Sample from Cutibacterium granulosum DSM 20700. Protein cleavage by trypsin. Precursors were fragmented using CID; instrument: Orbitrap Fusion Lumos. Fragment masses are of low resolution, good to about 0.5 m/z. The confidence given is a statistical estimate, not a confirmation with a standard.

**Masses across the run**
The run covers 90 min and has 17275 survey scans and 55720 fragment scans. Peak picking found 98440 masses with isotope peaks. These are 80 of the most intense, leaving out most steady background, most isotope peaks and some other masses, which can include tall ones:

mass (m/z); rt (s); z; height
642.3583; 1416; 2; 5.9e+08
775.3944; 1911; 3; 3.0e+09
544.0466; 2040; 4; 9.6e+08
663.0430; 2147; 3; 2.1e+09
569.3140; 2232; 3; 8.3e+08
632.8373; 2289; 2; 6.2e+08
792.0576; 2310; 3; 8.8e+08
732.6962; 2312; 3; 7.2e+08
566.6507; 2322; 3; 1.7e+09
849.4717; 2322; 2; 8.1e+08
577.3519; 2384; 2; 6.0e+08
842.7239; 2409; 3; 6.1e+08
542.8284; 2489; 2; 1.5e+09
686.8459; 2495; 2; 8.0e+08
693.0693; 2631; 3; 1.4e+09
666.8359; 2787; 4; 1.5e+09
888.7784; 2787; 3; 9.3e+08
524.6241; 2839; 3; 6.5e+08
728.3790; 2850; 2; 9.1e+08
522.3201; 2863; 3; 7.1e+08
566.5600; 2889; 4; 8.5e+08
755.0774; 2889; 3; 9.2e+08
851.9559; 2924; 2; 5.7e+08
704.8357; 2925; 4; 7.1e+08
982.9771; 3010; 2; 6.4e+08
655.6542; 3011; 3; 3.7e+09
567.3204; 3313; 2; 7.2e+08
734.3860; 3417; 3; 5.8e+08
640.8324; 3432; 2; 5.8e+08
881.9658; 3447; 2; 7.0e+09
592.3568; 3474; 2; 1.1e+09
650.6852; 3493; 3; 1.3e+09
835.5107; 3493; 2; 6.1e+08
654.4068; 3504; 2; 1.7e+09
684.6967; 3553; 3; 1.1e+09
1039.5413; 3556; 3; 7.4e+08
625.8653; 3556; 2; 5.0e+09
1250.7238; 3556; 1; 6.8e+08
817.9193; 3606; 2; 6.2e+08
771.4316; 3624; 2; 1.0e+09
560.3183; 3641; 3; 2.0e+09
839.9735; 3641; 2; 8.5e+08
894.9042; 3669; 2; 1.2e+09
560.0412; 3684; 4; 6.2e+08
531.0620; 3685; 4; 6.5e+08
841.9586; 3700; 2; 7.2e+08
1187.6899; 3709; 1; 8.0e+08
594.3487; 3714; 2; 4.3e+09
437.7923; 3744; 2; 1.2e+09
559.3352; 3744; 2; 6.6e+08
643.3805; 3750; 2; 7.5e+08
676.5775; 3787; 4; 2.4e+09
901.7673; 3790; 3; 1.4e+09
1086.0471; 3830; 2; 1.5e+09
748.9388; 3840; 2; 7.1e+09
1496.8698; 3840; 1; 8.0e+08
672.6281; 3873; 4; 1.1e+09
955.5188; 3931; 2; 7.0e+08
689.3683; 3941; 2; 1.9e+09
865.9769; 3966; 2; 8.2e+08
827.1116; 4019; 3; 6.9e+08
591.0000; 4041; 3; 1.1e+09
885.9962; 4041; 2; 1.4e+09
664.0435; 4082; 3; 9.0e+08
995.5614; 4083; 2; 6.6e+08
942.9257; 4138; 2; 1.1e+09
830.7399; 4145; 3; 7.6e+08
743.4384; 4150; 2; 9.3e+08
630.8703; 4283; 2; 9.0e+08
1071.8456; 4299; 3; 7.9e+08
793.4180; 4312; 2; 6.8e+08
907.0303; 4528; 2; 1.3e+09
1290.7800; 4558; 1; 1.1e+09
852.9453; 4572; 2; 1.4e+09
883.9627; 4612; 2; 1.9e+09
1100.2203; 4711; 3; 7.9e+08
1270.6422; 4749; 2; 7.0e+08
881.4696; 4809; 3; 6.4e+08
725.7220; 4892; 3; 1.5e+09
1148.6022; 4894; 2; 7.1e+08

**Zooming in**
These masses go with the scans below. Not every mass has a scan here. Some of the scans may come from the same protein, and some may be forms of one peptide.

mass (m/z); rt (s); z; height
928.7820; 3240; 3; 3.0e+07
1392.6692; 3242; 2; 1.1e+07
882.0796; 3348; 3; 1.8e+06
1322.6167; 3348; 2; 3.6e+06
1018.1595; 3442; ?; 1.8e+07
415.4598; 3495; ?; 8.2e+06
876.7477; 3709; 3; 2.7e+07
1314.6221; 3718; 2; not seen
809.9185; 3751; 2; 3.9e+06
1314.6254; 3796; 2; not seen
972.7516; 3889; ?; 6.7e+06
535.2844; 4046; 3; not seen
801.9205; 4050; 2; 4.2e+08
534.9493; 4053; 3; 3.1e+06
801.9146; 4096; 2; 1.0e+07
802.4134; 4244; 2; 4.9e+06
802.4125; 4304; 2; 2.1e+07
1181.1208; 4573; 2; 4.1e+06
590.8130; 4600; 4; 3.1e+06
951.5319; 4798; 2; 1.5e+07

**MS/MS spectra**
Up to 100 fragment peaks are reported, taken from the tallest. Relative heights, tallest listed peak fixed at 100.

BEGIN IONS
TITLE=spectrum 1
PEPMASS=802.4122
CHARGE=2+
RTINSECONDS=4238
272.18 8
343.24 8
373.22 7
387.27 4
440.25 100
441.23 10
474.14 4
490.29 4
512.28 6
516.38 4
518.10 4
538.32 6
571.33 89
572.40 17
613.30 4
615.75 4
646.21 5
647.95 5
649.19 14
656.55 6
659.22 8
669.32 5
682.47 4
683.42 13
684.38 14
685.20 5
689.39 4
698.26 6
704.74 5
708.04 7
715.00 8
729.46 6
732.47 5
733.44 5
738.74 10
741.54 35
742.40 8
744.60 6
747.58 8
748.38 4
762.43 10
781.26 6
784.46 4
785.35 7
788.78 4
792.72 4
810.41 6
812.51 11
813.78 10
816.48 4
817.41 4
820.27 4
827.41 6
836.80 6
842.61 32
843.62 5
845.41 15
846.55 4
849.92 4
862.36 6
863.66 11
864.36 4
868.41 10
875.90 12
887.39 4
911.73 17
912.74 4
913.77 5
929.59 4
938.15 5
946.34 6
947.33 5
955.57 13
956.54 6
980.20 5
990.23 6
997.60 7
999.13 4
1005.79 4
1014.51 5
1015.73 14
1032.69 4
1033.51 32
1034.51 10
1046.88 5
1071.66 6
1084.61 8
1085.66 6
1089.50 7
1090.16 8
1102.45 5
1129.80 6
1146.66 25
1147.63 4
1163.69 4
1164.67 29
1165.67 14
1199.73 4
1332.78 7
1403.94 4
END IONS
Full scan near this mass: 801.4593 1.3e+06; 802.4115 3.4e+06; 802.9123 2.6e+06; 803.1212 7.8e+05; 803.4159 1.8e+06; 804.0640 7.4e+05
Putative peptide: SLGN[Deamidated]FELTGLMPAPR
Assignment confidence: 0.95
Source protein: Chaperone protein DnaK (dnaK, U1FCX6)
Peaks accounted for:
* 272.18 = y2
* 343.24 = y3
* 440.25 = y4
* 571.33 = y5
* 684.38 = y6
* 741.54 = y7
* 842.61 = y8
* 955.57 = y9
* 1084.61 = y10
* 373.22 = b4
* 649.19 = b6
* 762.43 = b7
* 1033.51 = b10
* 1164.67 = b11
* 1332.78 = b13
* 845.41 = b8-H2O
* 1146.66 = b11-H2O
* 441.23 = y4 13C
* 572.40 = y5 13C
* 685.20 = y6 13C
* 742.40 = y7 13C
* 843.62 = y8 13C
* 956.54 = y9 13C
* 1034.51 = b10 13C
* 1085.66 = y10 13C
* 1165.67 = b11 13C

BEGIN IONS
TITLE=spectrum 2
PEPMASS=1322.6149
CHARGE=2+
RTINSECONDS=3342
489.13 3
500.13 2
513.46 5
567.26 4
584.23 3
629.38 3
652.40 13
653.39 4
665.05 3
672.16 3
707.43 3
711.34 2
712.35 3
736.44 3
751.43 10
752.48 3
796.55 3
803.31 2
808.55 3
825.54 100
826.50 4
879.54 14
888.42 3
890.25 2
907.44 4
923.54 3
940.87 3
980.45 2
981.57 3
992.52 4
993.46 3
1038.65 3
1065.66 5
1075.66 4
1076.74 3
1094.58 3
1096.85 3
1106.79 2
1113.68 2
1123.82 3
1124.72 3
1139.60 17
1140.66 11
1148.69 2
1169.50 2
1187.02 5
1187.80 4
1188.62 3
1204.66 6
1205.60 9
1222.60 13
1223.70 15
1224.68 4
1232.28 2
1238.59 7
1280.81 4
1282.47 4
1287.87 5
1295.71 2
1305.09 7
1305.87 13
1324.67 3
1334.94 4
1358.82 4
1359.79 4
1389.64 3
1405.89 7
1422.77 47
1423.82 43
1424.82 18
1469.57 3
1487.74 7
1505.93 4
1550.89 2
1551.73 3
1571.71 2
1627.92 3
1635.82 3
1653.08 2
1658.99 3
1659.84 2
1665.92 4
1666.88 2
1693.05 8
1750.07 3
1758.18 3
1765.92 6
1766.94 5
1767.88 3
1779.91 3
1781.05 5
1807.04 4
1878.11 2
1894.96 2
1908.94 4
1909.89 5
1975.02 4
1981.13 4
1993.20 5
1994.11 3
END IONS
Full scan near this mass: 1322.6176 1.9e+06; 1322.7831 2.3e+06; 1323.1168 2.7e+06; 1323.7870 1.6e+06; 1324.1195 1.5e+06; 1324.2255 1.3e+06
Putative peptide: SEVFTTAEDNQPSVM[Oxidation]IQVYQGER
Assignment confidence: 0.99
Source protein: Chaperone protein DnaK (dnaK, U1FCX6)
Peaks accounted for:
* 652.40 = y5
* 751.43 = y6
* 879.54 = y7
* 992.52 = y8
* 1139.60 = y9
* 1238.59 = y10
* 1422.77 = y12
* 1550.89 = y13
* 1779.91 = y15
* 1908.94 = y16
* 736.44 = b7
* 980.45 = b9
* 1094.58 = b10
* 1222.60 = b11
* 1765.92 = b16
* 1204.66 = b11-H2O
* 1205.60 = b11-NH3
* 1389.64 = b13-NH3
* 1487.74 = b14-H2O
* 1635.82 = b15-NH3
* 1975.02 = b18-H2O
* 653.39 = y5 13C
* 752.48 = y6 13C
* 993.46 = y8 13C
* 1140.66 = y9 13C
* 1423.82 = y12 13C
* 1766.94 = b16 13C
* 1909.89 = y16 13C

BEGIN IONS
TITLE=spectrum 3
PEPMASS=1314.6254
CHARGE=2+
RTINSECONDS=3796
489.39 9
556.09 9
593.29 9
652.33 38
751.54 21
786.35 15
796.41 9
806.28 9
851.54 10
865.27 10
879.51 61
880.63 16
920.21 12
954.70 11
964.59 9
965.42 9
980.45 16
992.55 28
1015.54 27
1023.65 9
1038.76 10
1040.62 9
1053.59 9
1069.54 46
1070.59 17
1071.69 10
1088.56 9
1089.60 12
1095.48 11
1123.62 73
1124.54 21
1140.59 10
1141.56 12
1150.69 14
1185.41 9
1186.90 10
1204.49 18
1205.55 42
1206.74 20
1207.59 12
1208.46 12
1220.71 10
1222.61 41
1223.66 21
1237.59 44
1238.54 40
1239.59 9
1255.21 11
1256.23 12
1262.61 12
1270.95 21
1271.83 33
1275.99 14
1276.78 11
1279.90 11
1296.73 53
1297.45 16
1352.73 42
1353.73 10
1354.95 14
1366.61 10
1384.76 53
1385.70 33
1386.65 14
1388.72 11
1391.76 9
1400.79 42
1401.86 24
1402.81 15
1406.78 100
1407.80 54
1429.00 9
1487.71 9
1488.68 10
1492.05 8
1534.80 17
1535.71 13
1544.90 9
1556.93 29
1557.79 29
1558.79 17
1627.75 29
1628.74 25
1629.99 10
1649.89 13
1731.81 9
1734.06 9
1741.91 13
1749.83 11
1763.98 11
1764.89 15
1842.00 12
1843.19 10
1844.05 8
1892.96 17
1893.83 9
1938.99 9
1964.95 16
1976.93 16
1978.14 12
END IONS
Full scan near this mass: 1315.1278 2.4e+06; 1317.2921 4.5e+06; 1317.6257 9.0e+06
Compared with scan 2, the neutral mass is about 15.98 Da lighter. Shared peaks include scan 2's b9, y5, y6, y7 and y8. Shifted by that mass: scan 2's b16 to 1749.83, y9 to 1123.62, y12 to 1406.78, y13 to 1534.80, y15 to 1763.98.
Putative peptide: SEVFTTAEDNQPSVMIQVYQGER
Assignment confidence: 0.90
Source protein: Chaperone protein DnaK (dnaK, U1FCX6)
Peaks accounted for:
* 489.39 = y4
* 652.33 = y5
* 751.54 = y6
* 879.51 = y7
* 992.55 = y8
* 1123.62 = y9
* 1406.78 = y12
* 1534.80 = y13
* 1763.98 = y15
* 1892.96 = y16
* 980.45 = b9
* 1749.83 = b16
* 1976.93 = b18
* 1204.49 = b11-H2O
* 1205.55 = b11-NH3
* 1487.71 = b14-H2O
* 1488.68 = b14-NH3
* 1731.81 = b16-H2O
* 1222.61 = b11 or y10
* 1388.72 = y12-H2O or b13-H2O
* 880.63 = y7 13C
* 1124.54 = y9 13C
* 1206.74 = b11-NH3 13C
* 1407.80 = y12 13C
* 1535.71 = y13 13C
* 1764.89 = y15 13C
* 1893.83 = y16 13C

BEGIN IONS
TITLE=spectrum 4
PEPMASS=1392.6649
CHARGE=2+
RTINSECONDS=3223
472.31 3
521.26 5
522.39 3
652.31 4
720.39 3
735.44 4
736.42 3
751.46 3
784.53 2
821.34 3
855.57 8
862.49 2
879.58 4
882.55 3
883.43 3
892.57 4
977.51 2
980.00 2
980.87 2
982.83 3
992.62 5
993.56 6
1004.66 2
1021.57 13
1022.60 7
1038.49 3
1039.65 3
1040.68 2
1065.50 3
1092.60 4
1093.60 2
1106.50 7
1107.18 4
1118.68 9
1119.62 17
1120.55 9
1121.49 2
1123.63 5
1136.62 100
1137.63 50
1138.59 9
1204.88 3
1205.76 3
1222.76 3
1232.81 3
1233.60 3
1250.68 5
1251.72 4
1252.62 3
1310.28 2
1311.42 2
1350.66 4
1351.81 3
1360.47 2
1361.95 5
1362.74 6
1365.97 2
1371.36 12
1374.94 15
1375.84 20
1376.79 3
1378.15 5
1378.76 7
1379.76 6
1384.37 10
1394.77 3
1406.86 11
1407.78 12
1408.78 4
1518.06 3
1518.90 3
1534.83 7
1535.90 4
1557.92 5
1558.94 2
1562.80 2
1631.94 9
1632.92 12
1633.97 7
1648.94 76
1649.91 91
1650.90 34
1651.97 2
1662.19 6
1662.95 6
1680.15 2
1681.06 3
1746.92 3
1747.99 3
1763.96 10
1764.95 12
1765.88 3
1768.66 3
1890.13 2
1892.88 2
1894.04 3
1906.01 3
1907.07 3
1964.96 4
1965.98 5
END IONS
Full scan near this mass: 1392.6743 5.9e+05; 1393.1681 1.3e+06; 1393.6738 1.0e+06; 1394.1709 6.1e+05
Relative to scan 3, the neutral mass is about 156.08 Da heavier. The peaks in common include scan 3's y5, y6, y7, y8, y9, y12 and y15. Shifted by that mass: scan 3's b9 to 1136.62 (b10 here), b16 to 1906.01 (b17 here).
Putative peptide: RSEVFTTAEDNQPSVMIQVYQGER
Assignment confidence: 0.99
Source protein: Chaperone protein DnaK (dnaK, U1FCX6)
Peaks accounted for:
* 652.31 = y5
* 751.46 = y6
* 879.58 = y7
* 992.62 = y8
* 1123.63 = y9
* 1406.86 = y12
* 1648.94 = y14
* 1763.96 = y15
* 882.55 = y15++
* 720.39 = b6
* 892.57 = b8
* 1021.57 = b9
* 1136.62 = b10
* 1250.68 = b11
* 1378.76 = b12
* 1562.80 = b14
* 1906.01 = b17
* 862.49 = y7-NH3
* 1631.94 = y14-NH3
* 1746.92 = y15-NH3
* 1004.66 = b9-NH3
* 1118.68 = b10-H2O
* 1119.62 = b10-NH3
* 993.56 = a9
* 1022.60 = b9 13C
* 1120.55 = b10-NH3 13C
* 1137.63 = b10 13C
* 1251.72 = b11 13C
* 1379.76 = b12 13C
* 1407.78 = y12 13C
* 1649.91 = y14 13C
* 1747.99 = y15-NH3 13C
* 1764.95 = y15 13C
* 1907.07 = b17 13C

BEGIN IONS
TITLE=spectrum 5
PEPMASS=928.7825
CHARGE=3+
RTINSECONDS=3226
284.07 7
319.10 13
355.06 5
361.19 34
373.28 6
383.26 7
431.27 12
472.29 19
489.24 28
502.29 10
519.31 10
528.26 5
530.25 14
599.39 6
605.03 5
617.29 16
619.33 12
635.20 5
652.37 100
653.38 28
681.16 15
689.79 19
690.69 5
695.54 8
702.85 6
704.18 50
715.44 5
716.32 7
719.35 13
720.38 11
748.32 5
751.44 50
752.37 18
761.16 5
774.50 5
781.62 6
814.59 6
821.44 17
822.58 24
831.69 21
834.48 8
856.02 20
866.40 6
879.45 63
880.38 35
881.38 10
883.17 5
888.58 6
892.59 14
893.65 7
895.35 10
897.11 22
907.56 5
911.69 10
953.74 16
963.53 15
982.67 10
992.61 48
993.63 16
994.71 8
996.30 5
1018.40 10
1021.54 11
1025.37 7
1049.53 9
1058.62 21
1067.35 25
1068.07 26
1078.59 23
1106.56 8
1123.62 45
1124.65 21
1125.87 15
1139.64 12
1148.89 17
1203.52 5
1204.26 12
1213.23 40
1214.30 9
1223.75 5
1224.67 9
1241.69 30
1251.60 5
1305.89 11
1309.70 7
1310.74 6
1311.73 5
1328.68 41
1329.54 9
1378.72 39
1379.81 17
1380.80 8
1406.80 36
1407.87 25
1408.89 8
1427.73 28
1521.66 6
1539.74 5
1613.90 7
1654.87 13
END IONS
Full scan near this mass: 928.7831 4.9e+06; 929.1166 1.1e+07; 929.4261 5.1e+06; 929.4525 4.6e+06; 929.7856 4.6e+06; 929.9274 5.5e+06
Same neutral mass as scan 4, in a different charge state and at about the same time. The peaks in common include scan 4's b9, b12, y5, y6, y7, y8, y9 and y12.
Putative peptide: RSEVFTTAEDNQPSVMIQVYQGER
Assignment confidence: 0.99
Source protein: Chaperone protein DnaK (dnaK, U1FCX6)
Peaks accounted for:
* 361.19 = y3
* 489.24 = y4
* 652.37 = y5
* 751.44 = y6
* 879.45 = y7
* 992.61 = y8
* 1123.62 = y9
* 1309.70 = y11
* 1406.80 = y12
* 704.18 = y12++
* 982.67 = y17++
* 373.28 = b3
* 472.29 = b4
* 619.33 = b5
* 821.44 = b7
* 892.59 = b8
* 1021.54 = b9
* 1378.72 = b12
* 689.79 = b12++
* 831.69 = b15++
* 897.11 = b16++
* 953.74 = b17++
* 1067.35 = b19++
* 1148.89 = b20++
* 1106.56 = y9-NH3
* 822.58 = b15-H2O++
* 1139.64 = b20-H2O++
* 1305.89 = b23++ or y23-H2O++
* 653.38 = y5 13C
* 752.37 = y6 13C
* 880.38 = y7 13C
* 893.65 = b8 13C
* 993.63 = y8 13C
* 1124.65 = y9 13C
* 1310.74 = y11 13C
* 1379.81 = b12 13C
* 1407.87 = y12 13C

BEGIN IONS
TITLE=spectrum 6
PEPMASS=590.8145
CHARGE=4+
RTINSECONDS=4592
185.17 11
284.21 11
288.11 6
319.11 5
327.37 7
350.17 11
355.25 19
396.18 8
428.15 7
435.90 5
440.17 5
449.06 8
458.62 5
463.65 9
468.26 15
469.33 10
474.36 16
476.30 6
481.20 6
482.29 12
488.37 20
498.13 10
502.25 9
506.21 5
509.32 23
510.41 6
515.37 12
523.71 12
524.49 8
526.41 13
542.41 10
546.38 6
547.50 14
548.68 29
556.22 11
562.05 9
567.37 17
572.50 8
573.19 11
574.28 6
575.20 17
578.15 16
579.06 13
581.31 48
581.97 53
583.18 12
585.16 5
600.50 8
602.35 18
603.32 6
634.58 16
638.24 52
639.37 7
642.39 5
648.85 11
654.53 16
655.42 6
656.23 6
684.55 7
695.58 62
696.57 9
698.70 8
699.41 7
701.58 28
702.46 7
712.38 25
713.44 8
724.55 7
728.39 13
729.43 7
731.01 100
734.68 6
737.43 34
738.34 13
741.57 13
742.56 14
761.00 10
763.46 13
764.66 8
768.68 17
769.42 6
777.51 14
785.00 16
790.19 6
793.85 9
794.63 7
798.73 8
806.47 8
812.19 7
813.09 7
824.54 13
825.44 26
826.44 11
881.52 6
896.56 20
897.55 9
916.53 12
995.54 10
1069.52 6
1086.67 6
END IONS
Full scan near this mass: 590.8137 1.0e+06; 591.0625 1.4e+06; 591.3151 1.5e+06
Putative peptide: GIPQIEVSFDIDAN[Deamidated]GIVHVHAK
Assignment confidence: 0.85
Alternatives: none of these (confidence 0.15)
Source protein: Chaperone protein DnaK (dnaK, U1FCX6)
Peaks accounted for:
* 355.25 = y3
* 581.31 = y11++
* 695.58 = y13++
* 575.20 = y16+++
* 731.01 = y20+++
* 396.18 = b4
* 509.32 = b5
* 737.43 = b7
* 824.54 = b8
* 600.50 = b11++
* 806.47 = b8-H2O
* 1069.52 = b10-NH3
* 638.24 = b6 or y12++
* 768.68 = y21+++ or y14++
* 510.41 = b5 13C
* 738.34 = b7 13C

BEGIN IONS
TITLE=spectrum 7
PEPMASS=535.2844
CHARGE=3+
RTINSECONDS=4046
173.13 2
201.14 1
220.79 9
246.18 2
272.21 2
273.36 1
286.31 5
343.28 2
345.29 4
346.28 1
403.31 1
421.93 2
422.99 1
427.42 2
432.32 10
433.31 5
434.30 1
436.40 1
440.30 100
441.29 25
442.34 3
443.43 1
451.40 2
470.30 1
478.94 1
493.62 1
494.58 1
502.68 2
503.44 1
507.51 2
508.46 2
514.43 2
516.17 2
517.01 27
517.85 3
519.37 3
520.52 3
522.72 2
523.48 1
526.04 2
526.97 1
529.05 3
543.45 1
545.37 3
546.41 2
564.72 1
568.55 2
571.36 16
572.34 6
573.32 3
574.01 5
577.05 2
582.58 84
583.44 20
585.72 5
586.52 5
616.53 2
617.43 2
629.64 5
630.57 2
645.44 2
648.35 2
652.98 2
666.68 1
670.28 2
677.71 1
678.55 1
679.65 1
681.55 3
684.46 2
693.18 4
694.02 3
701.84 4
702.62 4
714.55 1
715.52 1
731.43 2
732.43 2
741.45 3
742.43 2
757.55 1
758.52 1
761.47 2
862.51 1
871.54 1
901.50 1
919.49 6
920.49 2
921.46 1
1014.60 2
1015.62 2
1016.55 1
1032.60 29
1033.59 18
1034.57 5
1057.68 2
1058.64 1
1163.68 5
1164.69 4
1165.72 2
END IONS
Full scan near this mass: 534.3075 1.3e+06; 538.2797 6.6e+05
Putative peptide: SLGNFELTGLMPAPR as its M+1 isotope
Assignment confidence: 0.99
Source protein: Chaperone protein DnaK (dnaK, U1FCX6)
Peaks accounted for:
* 272.21 = y2
* 343.28 = y3
* 440.30 = y4
* 220.79 = y4++
* 571.36 = y5
* 286.31 = y5++
* 741.45 = y7
* 421.93 = y8++
* 616.53 = y11++
* 701.84 = y13++
* 519.37 = b5
* 919.49 = b9
* 1032.60 = b10
* 517.01 = b10++
* 1163.68 = b11
* 582.58 = b11++
* 1014.60 = b10-H2O
* 441.29 = y4 13C
* 572.34 = y5 13C
* 742.43 = y7 13C
* 920.49 = b9 13C
* 1033.59 = b10 13C
* 1164.69 = b11 13C

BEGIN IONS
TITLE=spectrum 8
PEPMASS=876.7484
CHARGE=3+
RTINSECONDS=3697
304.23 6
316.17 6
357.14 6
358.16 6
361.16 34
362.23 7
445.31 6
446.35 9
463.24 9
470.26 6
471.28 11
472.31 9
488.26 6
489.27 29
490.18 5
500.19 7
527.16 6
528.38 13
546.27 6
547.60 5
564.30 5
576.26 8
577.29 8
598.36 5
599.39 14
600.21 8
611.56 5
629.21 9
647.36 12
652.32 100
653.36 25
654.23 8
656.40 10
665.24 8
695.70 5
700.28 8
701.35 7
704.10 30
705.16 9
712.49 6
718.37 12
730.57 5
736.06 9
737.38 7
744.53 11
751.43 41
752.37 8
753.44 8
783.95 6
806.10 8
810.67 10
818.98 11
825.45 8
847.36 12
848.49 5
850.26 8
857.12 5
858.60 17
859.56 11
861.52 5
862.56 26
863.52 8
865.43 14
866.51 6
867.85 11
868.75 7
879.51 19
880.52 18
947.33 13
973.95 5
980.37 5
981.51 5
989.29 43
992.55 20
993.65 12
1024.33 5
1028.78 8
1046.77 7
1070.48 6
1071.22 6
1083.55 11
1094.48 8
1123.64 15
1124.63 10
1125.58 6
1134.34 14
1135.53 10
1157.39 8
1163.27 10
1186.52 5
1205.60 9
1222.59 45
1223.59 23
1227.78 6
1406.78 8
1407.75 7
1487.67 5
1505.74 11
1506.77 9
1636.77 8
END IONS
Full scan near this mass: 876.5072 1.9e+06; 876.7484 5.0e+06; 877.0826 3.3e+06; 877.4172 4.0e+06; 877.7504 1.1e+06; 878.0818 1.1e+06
Same neutral mass as scan 3, in a different charge state, but 2 min earlier. The peaks in common include scan 3's b9, y4, y5, y6, y7, y8, y9 and y12.
Putative peptide: SEVFTTAEDNQPSVMIQVYQGER
Assignment confidence: 0.99
Source protein: Chaperone protein DnaK (dnaK, U1FCX6)
Peaks accounted for:
* 304.23 = y2
* 361.16 = y3
* 489.27 = y4
* 652.32 = y5
* 751.43 = y6
* 879.51 = y7
* 992.55 = y8
* 1123.64 = y9
* 1406.78 = y12
* 947.33 = y16++
* 1083.55 = y19++
* 1157.39 = y20++
* 316.17 = b3
* 463.24 = b4
* 564.30 = b5
* 665.24 = b6
* 865.43 = b8
* 980.37 = b9
* 1094.48 = b10
* 1505.74 = b14
* 1636.77 = b15
* 818.98 = b15++
* 989.29 = b18++
* 1070.48 = b19++
* 1163.27 = b21++
* 1227.78 = b22++
* 471.28 = y4-H2O
* 861.52 = y7-H2O
* 1205.60 = y10-NH3
* 445.31 = b4-H2O
* 546.27 = b5-H2O
* 647.36 = b6-H2O
* 718.37 = b7-H2O
* 847.36 = b8-H2O
* 1487.67 = b14-H2O
* 744.53 = b14-H2O++
* 704.10 = y12++ or b13++
* 1222.59 = b11 or y10
* 362.23 = y3 13C
* 490.18 = y4 13C
* 653.36 = y5 13C
* 752.37 = y6 13C
* 848.49 = b8-H2O 13C
* 993.65 = y8 13C
* 1124.63 = y9 13C
* 1407.75 = y12 13C
* 1506.77 = b14 13C

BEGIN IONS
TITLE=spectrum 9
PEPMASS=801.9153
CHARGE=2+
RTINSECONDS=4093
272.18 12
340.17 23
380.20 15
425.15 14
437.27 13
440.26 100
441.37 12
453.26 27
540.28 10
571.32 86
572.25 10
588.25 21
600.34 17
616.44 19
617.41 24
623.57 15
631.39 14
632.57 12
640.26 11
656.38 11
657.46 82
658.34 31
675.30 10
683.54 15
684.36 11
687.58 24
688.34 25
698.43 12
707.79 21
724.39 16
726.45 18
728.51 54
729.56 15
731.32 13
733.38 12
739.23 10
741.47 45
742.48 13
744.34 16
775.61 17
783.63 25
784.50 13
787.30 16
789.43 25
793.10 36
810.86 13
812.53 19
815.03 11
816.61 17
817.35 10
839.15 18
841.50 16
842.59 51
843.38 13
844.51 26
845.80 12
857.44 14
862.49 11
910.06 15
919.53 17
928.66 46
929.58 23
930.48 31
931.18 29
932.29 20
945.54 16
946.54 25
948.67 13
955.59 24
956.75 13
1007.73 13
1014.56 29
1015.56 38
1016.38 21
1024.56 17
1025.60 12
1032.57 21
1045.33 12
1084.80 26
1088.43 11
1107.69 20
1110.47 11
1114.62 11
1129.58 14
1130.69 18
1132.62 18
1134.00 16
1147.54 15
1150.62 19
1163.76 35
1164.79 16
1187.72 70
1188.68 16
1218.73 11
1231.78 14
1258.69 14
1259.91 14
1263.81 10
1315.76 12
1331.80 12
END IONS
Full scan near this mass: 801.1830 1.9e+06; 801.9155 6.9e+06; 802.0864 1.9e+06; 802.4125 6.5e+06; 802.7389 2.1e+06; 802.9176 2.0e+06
Relative to scan 1, the neutral mass is about 0.99 Da lighter. Recurring here: that scan's y2, y4, y5, y7, y8, y9 and y10.
Putative peptide: SLGNFELTGLMPAPR
Assignment confidence: 0.90
Source protein: Chaperone protein DnaK (dnaK, U1FCX6)
Peaks accounted for:
* 272.18 = y2
* 440.26 = y4
* 571.32 = y5
* 741.47 = y7
* 842.59 = y8
* 955.59 = y9
* 1084.80 = y10
* 1231.78 = y11
* 862.49 = b8
* 919.53 = b9
* 1032.57 = b10
* 1163.76 = b11
* 1331.80 = b13
* 631.39 = b6-NH3
* 744.34 = b7-NH3
* 844.51 = b8-H2O
* 1014.56 = b10-H2O
* 1015.56 = b10-NH3
* 793.10 = precursor-H2O++
* 441.37 = y4 13C
* 572.25 = y5 13C
* 742.48 = y7 13C
* 956.75 = y9 13C
* 1016.38 = b10-NH3 13C
* 1164.79 = b11 13C

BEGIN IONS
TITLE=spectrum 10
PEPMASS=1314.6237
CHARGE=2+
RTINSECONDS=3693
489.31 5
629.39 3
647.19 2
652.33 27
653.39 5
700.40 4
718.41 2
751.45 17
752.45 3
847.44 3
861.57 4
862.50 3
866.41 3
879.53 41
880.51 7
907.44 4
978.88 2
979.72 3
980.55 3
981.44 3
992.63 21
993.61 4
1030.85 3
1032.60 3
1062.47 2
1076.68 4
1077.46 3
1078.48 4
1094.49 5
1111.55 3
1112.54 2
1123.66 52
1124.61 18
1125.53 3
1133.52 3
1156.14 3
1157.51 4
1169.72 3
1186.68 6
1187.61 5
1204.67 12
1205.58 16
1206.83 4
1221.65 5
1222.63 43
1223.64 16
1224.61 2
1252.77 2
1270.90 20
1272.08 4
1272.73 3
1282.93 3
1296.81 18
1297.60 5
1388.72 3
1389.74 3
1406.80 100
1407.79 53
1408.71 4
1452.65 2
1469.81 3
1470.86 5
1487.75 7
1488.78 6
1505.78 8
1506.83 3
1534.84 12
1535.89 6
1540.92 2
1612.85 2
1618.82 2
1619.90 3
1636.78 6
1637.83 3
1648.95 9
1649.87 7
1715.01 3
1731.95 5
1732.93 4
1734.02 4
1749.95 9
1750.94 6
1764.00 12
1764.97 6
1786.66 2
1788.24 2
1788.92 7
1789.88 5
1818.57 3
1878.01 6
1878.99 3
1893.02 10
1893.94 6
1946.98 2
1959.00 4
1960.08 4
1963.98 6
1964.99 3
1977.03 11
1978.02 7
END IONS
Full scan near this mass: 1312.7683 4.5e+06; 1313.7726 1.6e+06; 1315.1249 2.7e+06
Same precursor as scan 3, but 2 min earlier. Shared peaks include that scan's y6, y7, y8, y9, y12, y13, y15 and y16.
Putative peptide: SEVFTTAEDNQPSVMIQVYQGER
Assignment confidence: 0.99
Source protein: Chaperone protein DnaK (dnaK, U1FCX6)
Peaks accounted for:
* 489.31 = y4
* 652.33 = y5
* 751.45 = y6
* 879.53 = y7
* 992.63 = y8
* 1123.66 = y9
* 1406.80 = y12
* 1534.84 = y13
* 1648.95 = y14
* 1764.00 = y15
* 1893.02 = y16
* 1963.98 = y17
* 980.55 = b9
* 1094.49 = b10
* 1505.78 = b14
* 1636.78 = b15
* 1749.95 = b16
* 1878.01 = b17
* 1977.03 = b18
* 861.57 = y7-H2O
* 1946.98 = y17-NH3
* 718.41 = b7-H2O
* 847.44 = b8-H2O
* 1076.68 = b10-H2O
* 1205.58 = b11-NH3
* 1487.75 = b14-H2O
* 1618.82 = b15-H2O
* 1731.95 = b16-H2O
* 1959.00 = b18-H2O
* 1204.67 = y10-H2O or b11-H2O
* 1222.63 = b11 or y10
* 653.39 = y5 13C
* 752.45 = y6 13C
* 880.51 = y7 13C
* 993.61 = y8 13C
* 1124.61 = y9 13C
* 1407.79 = y12 13C
* 1506.83 = b14 13C
* 1535.89 = y13 13C
* 1637.83 = b15 13C
* 1649.87 = y14 13C
* 1750.94 = b16 13C
* 1764.97 = y15 13C
* 1878.99 = b17 13C
* 1893.94 = y16 13C
* 1964.99 = y17 13C
* 1978.02 = b18 13C

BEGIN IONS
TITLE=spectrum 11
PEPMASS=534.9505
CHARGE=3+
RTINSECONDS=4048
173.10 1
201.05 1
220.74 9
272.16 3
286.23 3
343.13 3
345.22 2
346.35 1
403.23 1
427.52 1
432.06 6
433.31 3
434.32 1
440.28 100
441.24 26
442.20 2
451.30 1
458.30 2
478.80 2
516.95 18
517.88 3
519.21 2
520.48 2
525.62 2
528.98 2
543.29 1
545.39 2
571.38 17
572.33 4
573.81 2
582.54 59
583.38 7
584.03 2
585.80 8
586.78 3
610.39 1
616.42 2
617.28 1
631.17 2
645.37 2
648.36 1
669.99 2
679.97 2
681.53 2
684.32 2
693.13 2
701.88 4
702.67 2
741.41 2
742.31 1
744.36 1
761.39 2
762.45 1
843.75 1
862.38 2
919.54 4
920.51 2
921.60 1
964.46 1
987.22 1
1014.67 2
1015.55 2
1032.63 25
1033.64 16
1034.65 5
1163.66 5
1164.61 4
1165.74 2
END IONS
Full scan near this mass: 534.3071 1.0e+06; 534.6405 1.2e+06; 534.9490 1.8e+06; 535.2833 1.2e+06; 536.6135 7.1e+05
Same neutral mass as scan 9, in a different charge state. Recurring here: scan 9's b9, b10, b11, y2, y4 and y5.
Putative peptide: SLGNFELTGLMPAPR
Assignment confidence: 0.99
Source protein: Chaperone protein DnaK (dnaK, U1FCX6)
Peaks accounted for:
* 272.16 = y2
* 440.28 = y4
* 220.74 = y4++
* 571.38 = y5
* 286.23 = y5++
* 701.88 = y13++
* 432.06 = b8++
* 919.54 = b9
* 1032.63 = b10
* 516.95 = b10++
* 1163.66 = b11
* 582.54 = b11++
* 1014.67 = b10-H2O
* 528.98 = precursor-H2O+++
* 441.24 = y4 13C
* 572.33 = y5 13C
* 920.51 = b9 13C
* 1033.64 = b10 13C
* 1164.61 = b11 13C

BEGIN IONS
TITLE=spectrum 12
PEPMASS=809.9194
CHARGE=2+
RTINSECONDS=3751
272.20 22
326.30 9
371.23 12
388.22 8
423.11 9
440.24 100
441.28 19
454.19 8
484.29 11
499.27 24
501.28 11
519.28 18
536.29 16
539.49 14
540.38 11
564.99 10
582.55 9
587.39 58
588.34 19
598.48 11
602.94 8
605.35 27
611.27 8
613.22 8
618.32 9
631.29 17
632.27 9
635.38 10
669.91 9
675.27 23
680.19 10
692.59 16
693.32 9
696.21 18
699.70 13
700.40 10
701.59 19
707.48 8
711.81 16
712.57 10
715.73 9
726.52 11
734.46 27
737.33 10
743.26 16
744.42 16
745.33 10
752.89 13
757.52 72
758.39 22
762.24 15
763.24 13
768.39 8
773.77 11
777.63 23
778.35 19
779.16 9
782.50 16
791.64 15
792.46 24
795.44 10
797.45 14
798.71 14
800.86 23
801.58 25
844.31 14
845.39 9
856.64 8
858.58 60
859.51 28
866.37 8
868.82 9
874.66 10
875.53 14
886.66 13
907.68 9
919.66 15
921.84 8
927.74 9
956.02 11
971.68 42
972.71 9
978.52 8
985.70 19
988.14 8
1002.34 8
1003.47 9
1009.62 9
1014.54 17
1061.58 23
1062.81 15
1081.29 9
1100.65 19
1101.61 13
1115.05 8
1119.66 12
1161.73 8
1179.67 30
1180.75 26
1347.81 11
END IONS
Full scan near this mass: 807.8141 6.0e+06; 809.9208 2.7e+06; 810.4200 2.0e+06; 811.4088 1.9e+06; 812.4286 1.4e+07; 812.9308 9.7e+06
Against scan 11, this peptide measures about 15.99 Da heavier. Recurring here: scan 11's y2 and y4. Moved by the same mass: that scan's b11 to 1179.67, y5 to 587.39.
Putative peptide: SLGNFELTGLM[Oxidation]PAPR
Assignment confidence: 0.99
Source protein: Chaperone protein DnaK (dnaK, U1FCX6)
Peaks accounted for:
* 272.20 = y2
* 440.24 = y4
* 587.39 = y5
* 700.40 = y6
* 757.52 = y7
* 858.58 = y8
* 971.68 = y9
* 1100.65 = y10
* 519.28 = b5
* 1179.67 = b11
* 1347.81 = b13
* 326.30 = y3-NH3
* 501.28 = b5-H2O
* 631.29 = b6-NH3
* 441.28 = y4 13C
* 588.34 = y5 13C
* 632.27 = b6-NH3 13C
* 758.39 = y7 13C
* 859.51 = y8 13C
* 972.71 = y9 13C
* 1101.61 = y10 13C
* 1180.75 = b11 13C

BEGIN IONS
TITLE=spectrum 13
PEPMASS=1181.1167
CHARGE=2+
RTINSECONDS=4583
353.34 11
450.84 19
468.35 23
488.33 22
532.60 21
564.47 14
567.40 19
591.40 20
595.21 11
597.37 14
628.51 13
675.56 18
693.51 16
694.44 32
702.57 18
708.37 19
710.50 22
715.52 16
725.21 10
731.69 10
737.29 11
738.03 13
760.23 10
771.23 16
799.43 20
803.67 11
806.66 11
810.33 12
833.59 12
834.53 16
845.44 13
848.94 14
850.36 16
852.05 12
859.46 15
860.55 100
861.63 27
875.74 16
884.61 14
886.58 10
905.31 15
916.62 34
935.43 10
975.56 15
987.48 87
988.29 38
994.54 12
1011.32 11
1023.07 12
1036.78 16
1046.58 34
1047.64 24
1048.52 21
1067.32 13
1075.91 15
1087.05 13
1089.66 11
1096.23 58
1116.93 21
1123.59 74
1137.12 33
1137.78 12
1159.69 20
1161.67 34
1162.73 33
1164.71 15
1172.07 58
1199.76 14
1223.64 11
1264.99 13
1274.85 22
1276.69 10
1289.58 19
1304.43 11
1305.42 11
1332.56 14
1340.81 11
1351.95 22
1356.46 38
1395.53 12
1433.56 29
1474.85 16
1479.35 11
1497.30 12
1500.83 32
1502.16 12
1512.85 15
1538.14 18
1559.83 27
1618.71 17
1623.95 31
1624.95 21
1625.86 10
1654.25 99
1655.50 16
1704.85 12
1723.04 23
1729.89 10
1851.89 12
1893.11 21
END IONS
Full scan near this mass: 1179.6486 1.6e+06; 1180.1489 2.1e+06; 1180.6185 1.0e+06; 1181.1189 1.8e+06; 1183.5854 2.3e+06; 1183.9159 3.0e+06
Putative peptide: GIPQIEVSFDIDAN[Deamidated]GIVHVHAK as its M+1 isotope
Assignment confidence: 0.85
Alternatives: GIPQ[Deamidated]IEVSFDIDAN[Deamidated]GIVHVHAK (confidence 0.05)
Source protein: Chaperone protein DnaK (dnaK, U1FCX6)
Peaks accounted for under the best match:
* 591.40 = y5
* 860.55 = y8
* 975.56 = y9
* 1046.58 = y10
* 1161.67 = y11
* 1274.85 = y12
* 1623.95 = y15
* 1723.04 = y16
* 1851.89 = y17
* 1199.76 = b11
* 1500.83 = b14
* 803.67 = y7 or y15-H2O++
* 1172.07 = precursor-H2O++
* 861.63 = y8 13C
* 1047.64 = y10 13C
* 1624.95 = y15 13C

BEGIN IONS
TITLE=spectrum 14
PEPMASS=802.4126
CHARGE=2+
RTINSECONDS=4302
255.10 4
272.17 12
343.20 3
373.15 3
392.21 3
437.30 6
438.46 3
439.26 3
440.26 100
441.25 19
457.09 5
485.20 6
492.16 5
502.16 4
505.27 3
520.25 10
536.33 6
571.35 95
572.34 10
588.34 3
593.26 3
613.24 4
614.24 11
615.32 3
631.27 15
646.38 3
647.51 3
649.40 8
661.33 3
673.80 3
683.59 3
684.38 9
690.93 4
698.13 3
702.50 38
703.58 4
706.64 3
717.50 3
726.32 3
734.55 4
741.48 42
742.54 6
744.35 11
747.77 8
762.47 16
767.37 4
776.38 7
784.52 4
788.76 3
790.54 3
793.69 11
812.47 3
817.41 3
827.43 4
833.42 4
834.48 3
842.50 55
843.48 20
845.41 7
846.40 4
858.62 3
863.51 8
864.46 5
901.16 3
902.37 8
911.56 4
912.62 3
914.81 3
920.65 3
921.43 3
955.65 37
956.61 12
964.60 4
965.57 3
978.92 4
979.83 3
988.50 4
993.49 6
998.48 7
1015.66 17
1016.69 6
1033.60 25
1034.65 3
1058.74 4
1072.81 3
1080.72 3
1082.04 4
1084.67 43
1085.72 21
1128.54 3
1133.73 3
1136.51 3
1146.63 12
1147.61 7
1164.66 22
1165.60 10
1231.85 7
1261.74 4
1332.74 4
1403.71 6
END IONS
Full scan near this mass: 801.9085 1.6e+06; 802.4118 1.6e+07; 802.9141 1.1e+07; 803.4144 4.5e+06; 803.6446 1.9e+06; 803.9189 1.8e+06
Same precursor as scan 1. Recurring here: scan 1's y3, y4, y5, y6, y7, y8, y9 and y10.
Putative peptide: SLGN[Deamidated]FELTGLMPAPR
Assignment confidence: 0.98
Source protein: Chaperone protein DnaK (dnaK, U1FCX6)
Peaks accounted for:
* 272.17 = y2
* 343.20 = y3
* 440.26 = y4
* 571.35 = y5
* 684.38 = y6
* 741.48 = y7
* 842.50 = y8
* 955.65 = y9
* 1084.67 = y10
* 1403.71 = y13
* 702.50 = y13++
* 373.15 = b4
* 520.25 = b5
* 649.40 = b6
* 762.47 = b7
* 863.51 = b8
* 1033.60 = b10
* 1164.66 = b11
* 1261.74 = b12
* 1332.74 = b13
* 631.27 = b6-H2O
* 744.35 = b7-H2O
* 845.41 = b8-H2O
* 902.37 = b9-H2O
* 1015.66 = b10-H2O
* 1146.63 = b11-H2O
* 793.69 = precursor-H2O++
* 441.25 = y4 13C
* 572.34 = y5 13C
* 742.54 = y7 13C
* 843.48 = y8 13C
* 864.46 = b8 13C
* 956.61 = y9 13C
* 1034.65 = b10 13C
* 1085.72 = y10 13C
* 1165.60 = b11 13C

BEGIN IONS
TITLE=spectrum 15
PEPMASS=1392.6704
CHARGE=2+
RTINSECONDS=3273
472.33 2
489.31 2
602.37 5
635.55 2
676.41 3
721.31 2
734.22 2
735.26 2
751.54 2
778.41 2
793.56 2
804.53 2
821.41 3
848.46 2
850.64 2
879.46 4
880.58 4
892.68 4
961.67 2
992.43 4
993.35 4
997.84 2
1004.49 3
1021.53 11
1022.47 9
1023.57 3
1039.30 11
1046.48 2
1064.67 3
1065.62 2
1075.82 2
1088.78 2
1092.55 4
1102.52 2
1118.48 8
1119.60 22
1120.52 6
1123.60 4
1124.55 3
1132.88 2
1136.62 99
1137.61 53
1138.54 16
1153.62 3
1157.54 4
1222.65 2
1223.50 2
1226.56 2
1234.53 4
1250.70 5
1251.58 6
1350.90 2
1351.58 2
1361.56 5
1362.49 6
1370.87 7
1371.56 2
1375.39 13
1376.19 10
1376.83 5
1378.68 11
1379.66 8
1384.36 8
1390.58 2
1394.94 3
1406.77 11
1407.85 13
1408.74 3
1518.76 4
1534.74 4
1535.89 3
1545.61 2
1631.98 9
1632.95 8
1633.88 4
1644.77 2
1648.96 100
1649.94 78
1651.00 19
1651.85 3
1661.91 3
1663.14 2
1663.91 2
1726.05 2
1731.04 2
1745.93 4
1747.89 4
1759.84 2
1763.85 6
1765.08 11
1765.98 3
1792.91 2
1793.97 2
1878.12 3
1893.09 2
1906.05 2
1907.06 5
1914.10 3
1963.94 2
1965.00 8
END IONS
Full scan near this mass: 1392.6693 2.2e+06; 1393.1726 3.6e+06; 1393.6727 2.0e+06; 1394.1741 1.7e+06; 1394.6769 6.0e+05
Same neutral mass as scan 5, in a different charge state. The peaks in common include scan 5's b9, b12, y4, y6, y7, y8, y9 and y12.
Putative peptide: RSEVFTTAEDNQPSVMIQVYQGER
Assignment confidence: 0.99
Source protein: Chaperone protein DnaK (dnaK, U1FCX6)
Peaks accounted for:
* 489.31 = y4
* 751.54 = y6
* 879.46 = y7
* 992.43 = y8
* 1123.60 = y9
* 1406.77 = y12
* 1648.96 = y14
* 1763.85 = y15
* 1963.94 = y17
* 821.41 = b7
* 1021.53 = b9
* 1136.62 = b10
* 1250.70 = b11
* 1378.68 = b12
* 1661.91 = b15
* 1792.91 = b16
* 1906.05 = b17
* 1745.93 = y15-H2O
* 602.37 = b5-NH3
* 1004.49 = b9-NH3
* 1118.48 = b10-H2O
* 1119.60 = b10-NH3
* 1361.56 = b12-NH3
* 1644.77 = b15-NH3
* 1022.47 = b9 13C
* 1120.52 = b10-NH3 13C
* 1124.55 = y9 13C
* 1137.61 = b10 13C
* 1379.66 = b12 13C
* 1649.94 = y14 13C
* 1793.97 = b16 13C

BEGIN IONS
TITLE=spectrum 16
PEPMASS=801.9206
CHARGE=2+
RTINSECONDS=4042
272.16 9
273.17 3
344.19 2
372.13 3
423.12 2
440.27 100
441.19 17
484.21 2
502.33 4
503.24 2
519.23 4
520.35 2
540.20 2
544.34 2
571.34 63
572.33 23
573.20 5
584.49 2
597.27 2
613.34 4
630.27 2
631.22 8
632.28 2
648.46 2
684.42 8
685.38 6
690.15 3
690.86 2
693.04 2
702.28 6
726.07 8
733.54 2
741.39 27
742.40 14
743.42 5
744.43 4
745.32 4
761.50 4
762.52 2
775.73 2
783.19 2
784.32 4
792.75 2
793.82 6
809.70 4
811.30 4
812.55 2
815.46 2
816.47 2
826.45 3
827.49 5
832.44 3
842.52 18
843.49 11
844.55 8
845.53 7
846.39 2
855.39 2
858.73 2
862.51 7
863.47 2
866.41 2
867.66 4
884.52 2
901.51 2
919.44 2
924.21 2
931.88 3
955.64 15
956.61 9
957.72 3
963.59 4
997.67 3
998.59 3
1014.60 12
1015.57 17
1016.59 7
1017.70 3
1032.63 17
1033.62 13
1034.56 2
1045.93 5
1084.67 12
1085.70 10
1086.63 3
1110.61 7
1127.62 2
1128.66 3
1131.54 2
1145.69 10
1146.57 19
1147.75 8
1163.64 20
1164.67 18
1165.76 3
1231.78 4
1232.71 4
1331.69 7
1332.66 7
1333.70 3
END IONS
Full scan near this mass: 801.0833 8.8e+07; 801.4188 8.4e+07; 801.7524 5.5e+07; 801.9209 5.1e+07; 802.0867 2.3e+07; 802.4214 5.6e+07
The same neutral mass as scan 11, at another charge and at about the same time. The peaks in common include that scan's b10, b11, y2, y4 and y5.
Putative peptide: SLGNFELTGLMPAPR
Assignment confidence: 0.99
Source protein: Chaperone protein DnaK (dnaK, U1FCX6)
Peaks accounted for:
* 272.16 = y2
* 440.27 = y4
* 571.34 = y5
* 684.42 = y6
* 741.39 = y7
* 842.52 = y8
* 955.64 = y9
* 1084.67 = y10
* 1231.78 = y11
* 519.23 = b5
* 648.46 = b6
* 761.50 = b7
* 862.51 = b8
* 1032.63 = b10
* 1163.64 = b11
* 1331.69 = b13
* 502.33 = b5-NH3
* 630.27 = b6-H2O
* 631.22 = b6-NH3
* 901.51 = b9-H2O
* 1014.60 = b10-H2O
* 1015.57 = b10-NH3
* 1145.69 = b11-H2O
* 1146.57 = b11-NH3
* 1232.71 = a12
* 441.19 = y4 13C
* 572.33 = y5 13C
* 632.28 = b6-NH3 13C
* 742.40 = y7 13C
* 762.52 = b7 13C
* 843.49 = y8 13C
* 863.47 = b8 13C
* 956.61 = y9 13C
* 1016.59 = b10-NH3 13C
* 1033.62 = b10 13C
* 1085.70 = y10 13C
* 1147.75 = b11-NH3 13C
* 1164.67 = b11 13C
* 1332.66 = b13 13C

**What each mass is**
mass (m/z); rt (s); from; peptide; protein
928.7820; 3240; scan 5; RSEVFTTAEDNQPSVMIQVYQGER; dnaK
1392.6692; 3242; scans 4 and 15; RSEVFTTAEDNQPSVMIQVYQGER; dnaK
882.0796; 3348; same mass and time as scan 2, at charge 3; SEVFTTAEDNQPSVM[Oxidation]IQVYQGER; dnaK
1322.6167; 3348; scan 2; SEVFTTAEDNQPSVM[Oxidation]IQVYQGER; dnaK
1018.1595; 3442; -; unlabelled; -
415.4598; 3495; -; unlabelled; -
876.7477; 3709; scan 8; SEVFTTAEDNQPSVMIQVYQGER; dnaK
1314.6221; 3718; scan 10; SEVFTTAEDNQPSVMIQVYQGER; dnaK
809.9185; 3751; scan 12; SLGNFELTGLM[Oxidation]PAPR; dnaK
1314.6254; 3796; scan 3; SEVFTTAEDNQPSVMIQVYQGER; dnaK
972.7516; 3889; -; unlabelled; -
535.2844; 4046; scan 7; SLGNFELTGLMPAPR as its M+1 isotope; dnaK
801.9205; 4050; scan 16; SLGNFELTGLMPAPR; dnaK
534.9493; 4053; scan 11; SLGNFELTGLMPAPR; dnaK
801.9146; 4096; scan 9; SLGNFELTGLMPAPR; dnaK
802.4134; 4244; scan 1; SLGN[Deamidated]FELTGLMPAPR; dnaK
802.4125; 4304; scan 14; SLGN[Deamidated]FELTGLMPAPR; dnaK
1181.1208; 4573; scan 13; GIPQIEVSFDIDAN[Deamidated]GIVHVHAK as its M+1 isotope; dnaK
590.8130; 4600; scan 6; GIPQIEVSFDIDAN[Deamidated]GIVHVHAK; dnaK
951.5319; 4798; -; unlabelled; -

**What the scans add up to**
- Scans 1, 2, 3, 4, 5, 6, 7, 8, 9, 10, 11, 12, 13, 14, 15 and 16: 4 peptides of Chaperone protein DnaK (dnaK, U1FCX6). These scans cover residues 394-417 and 425-461 of its 615 residues.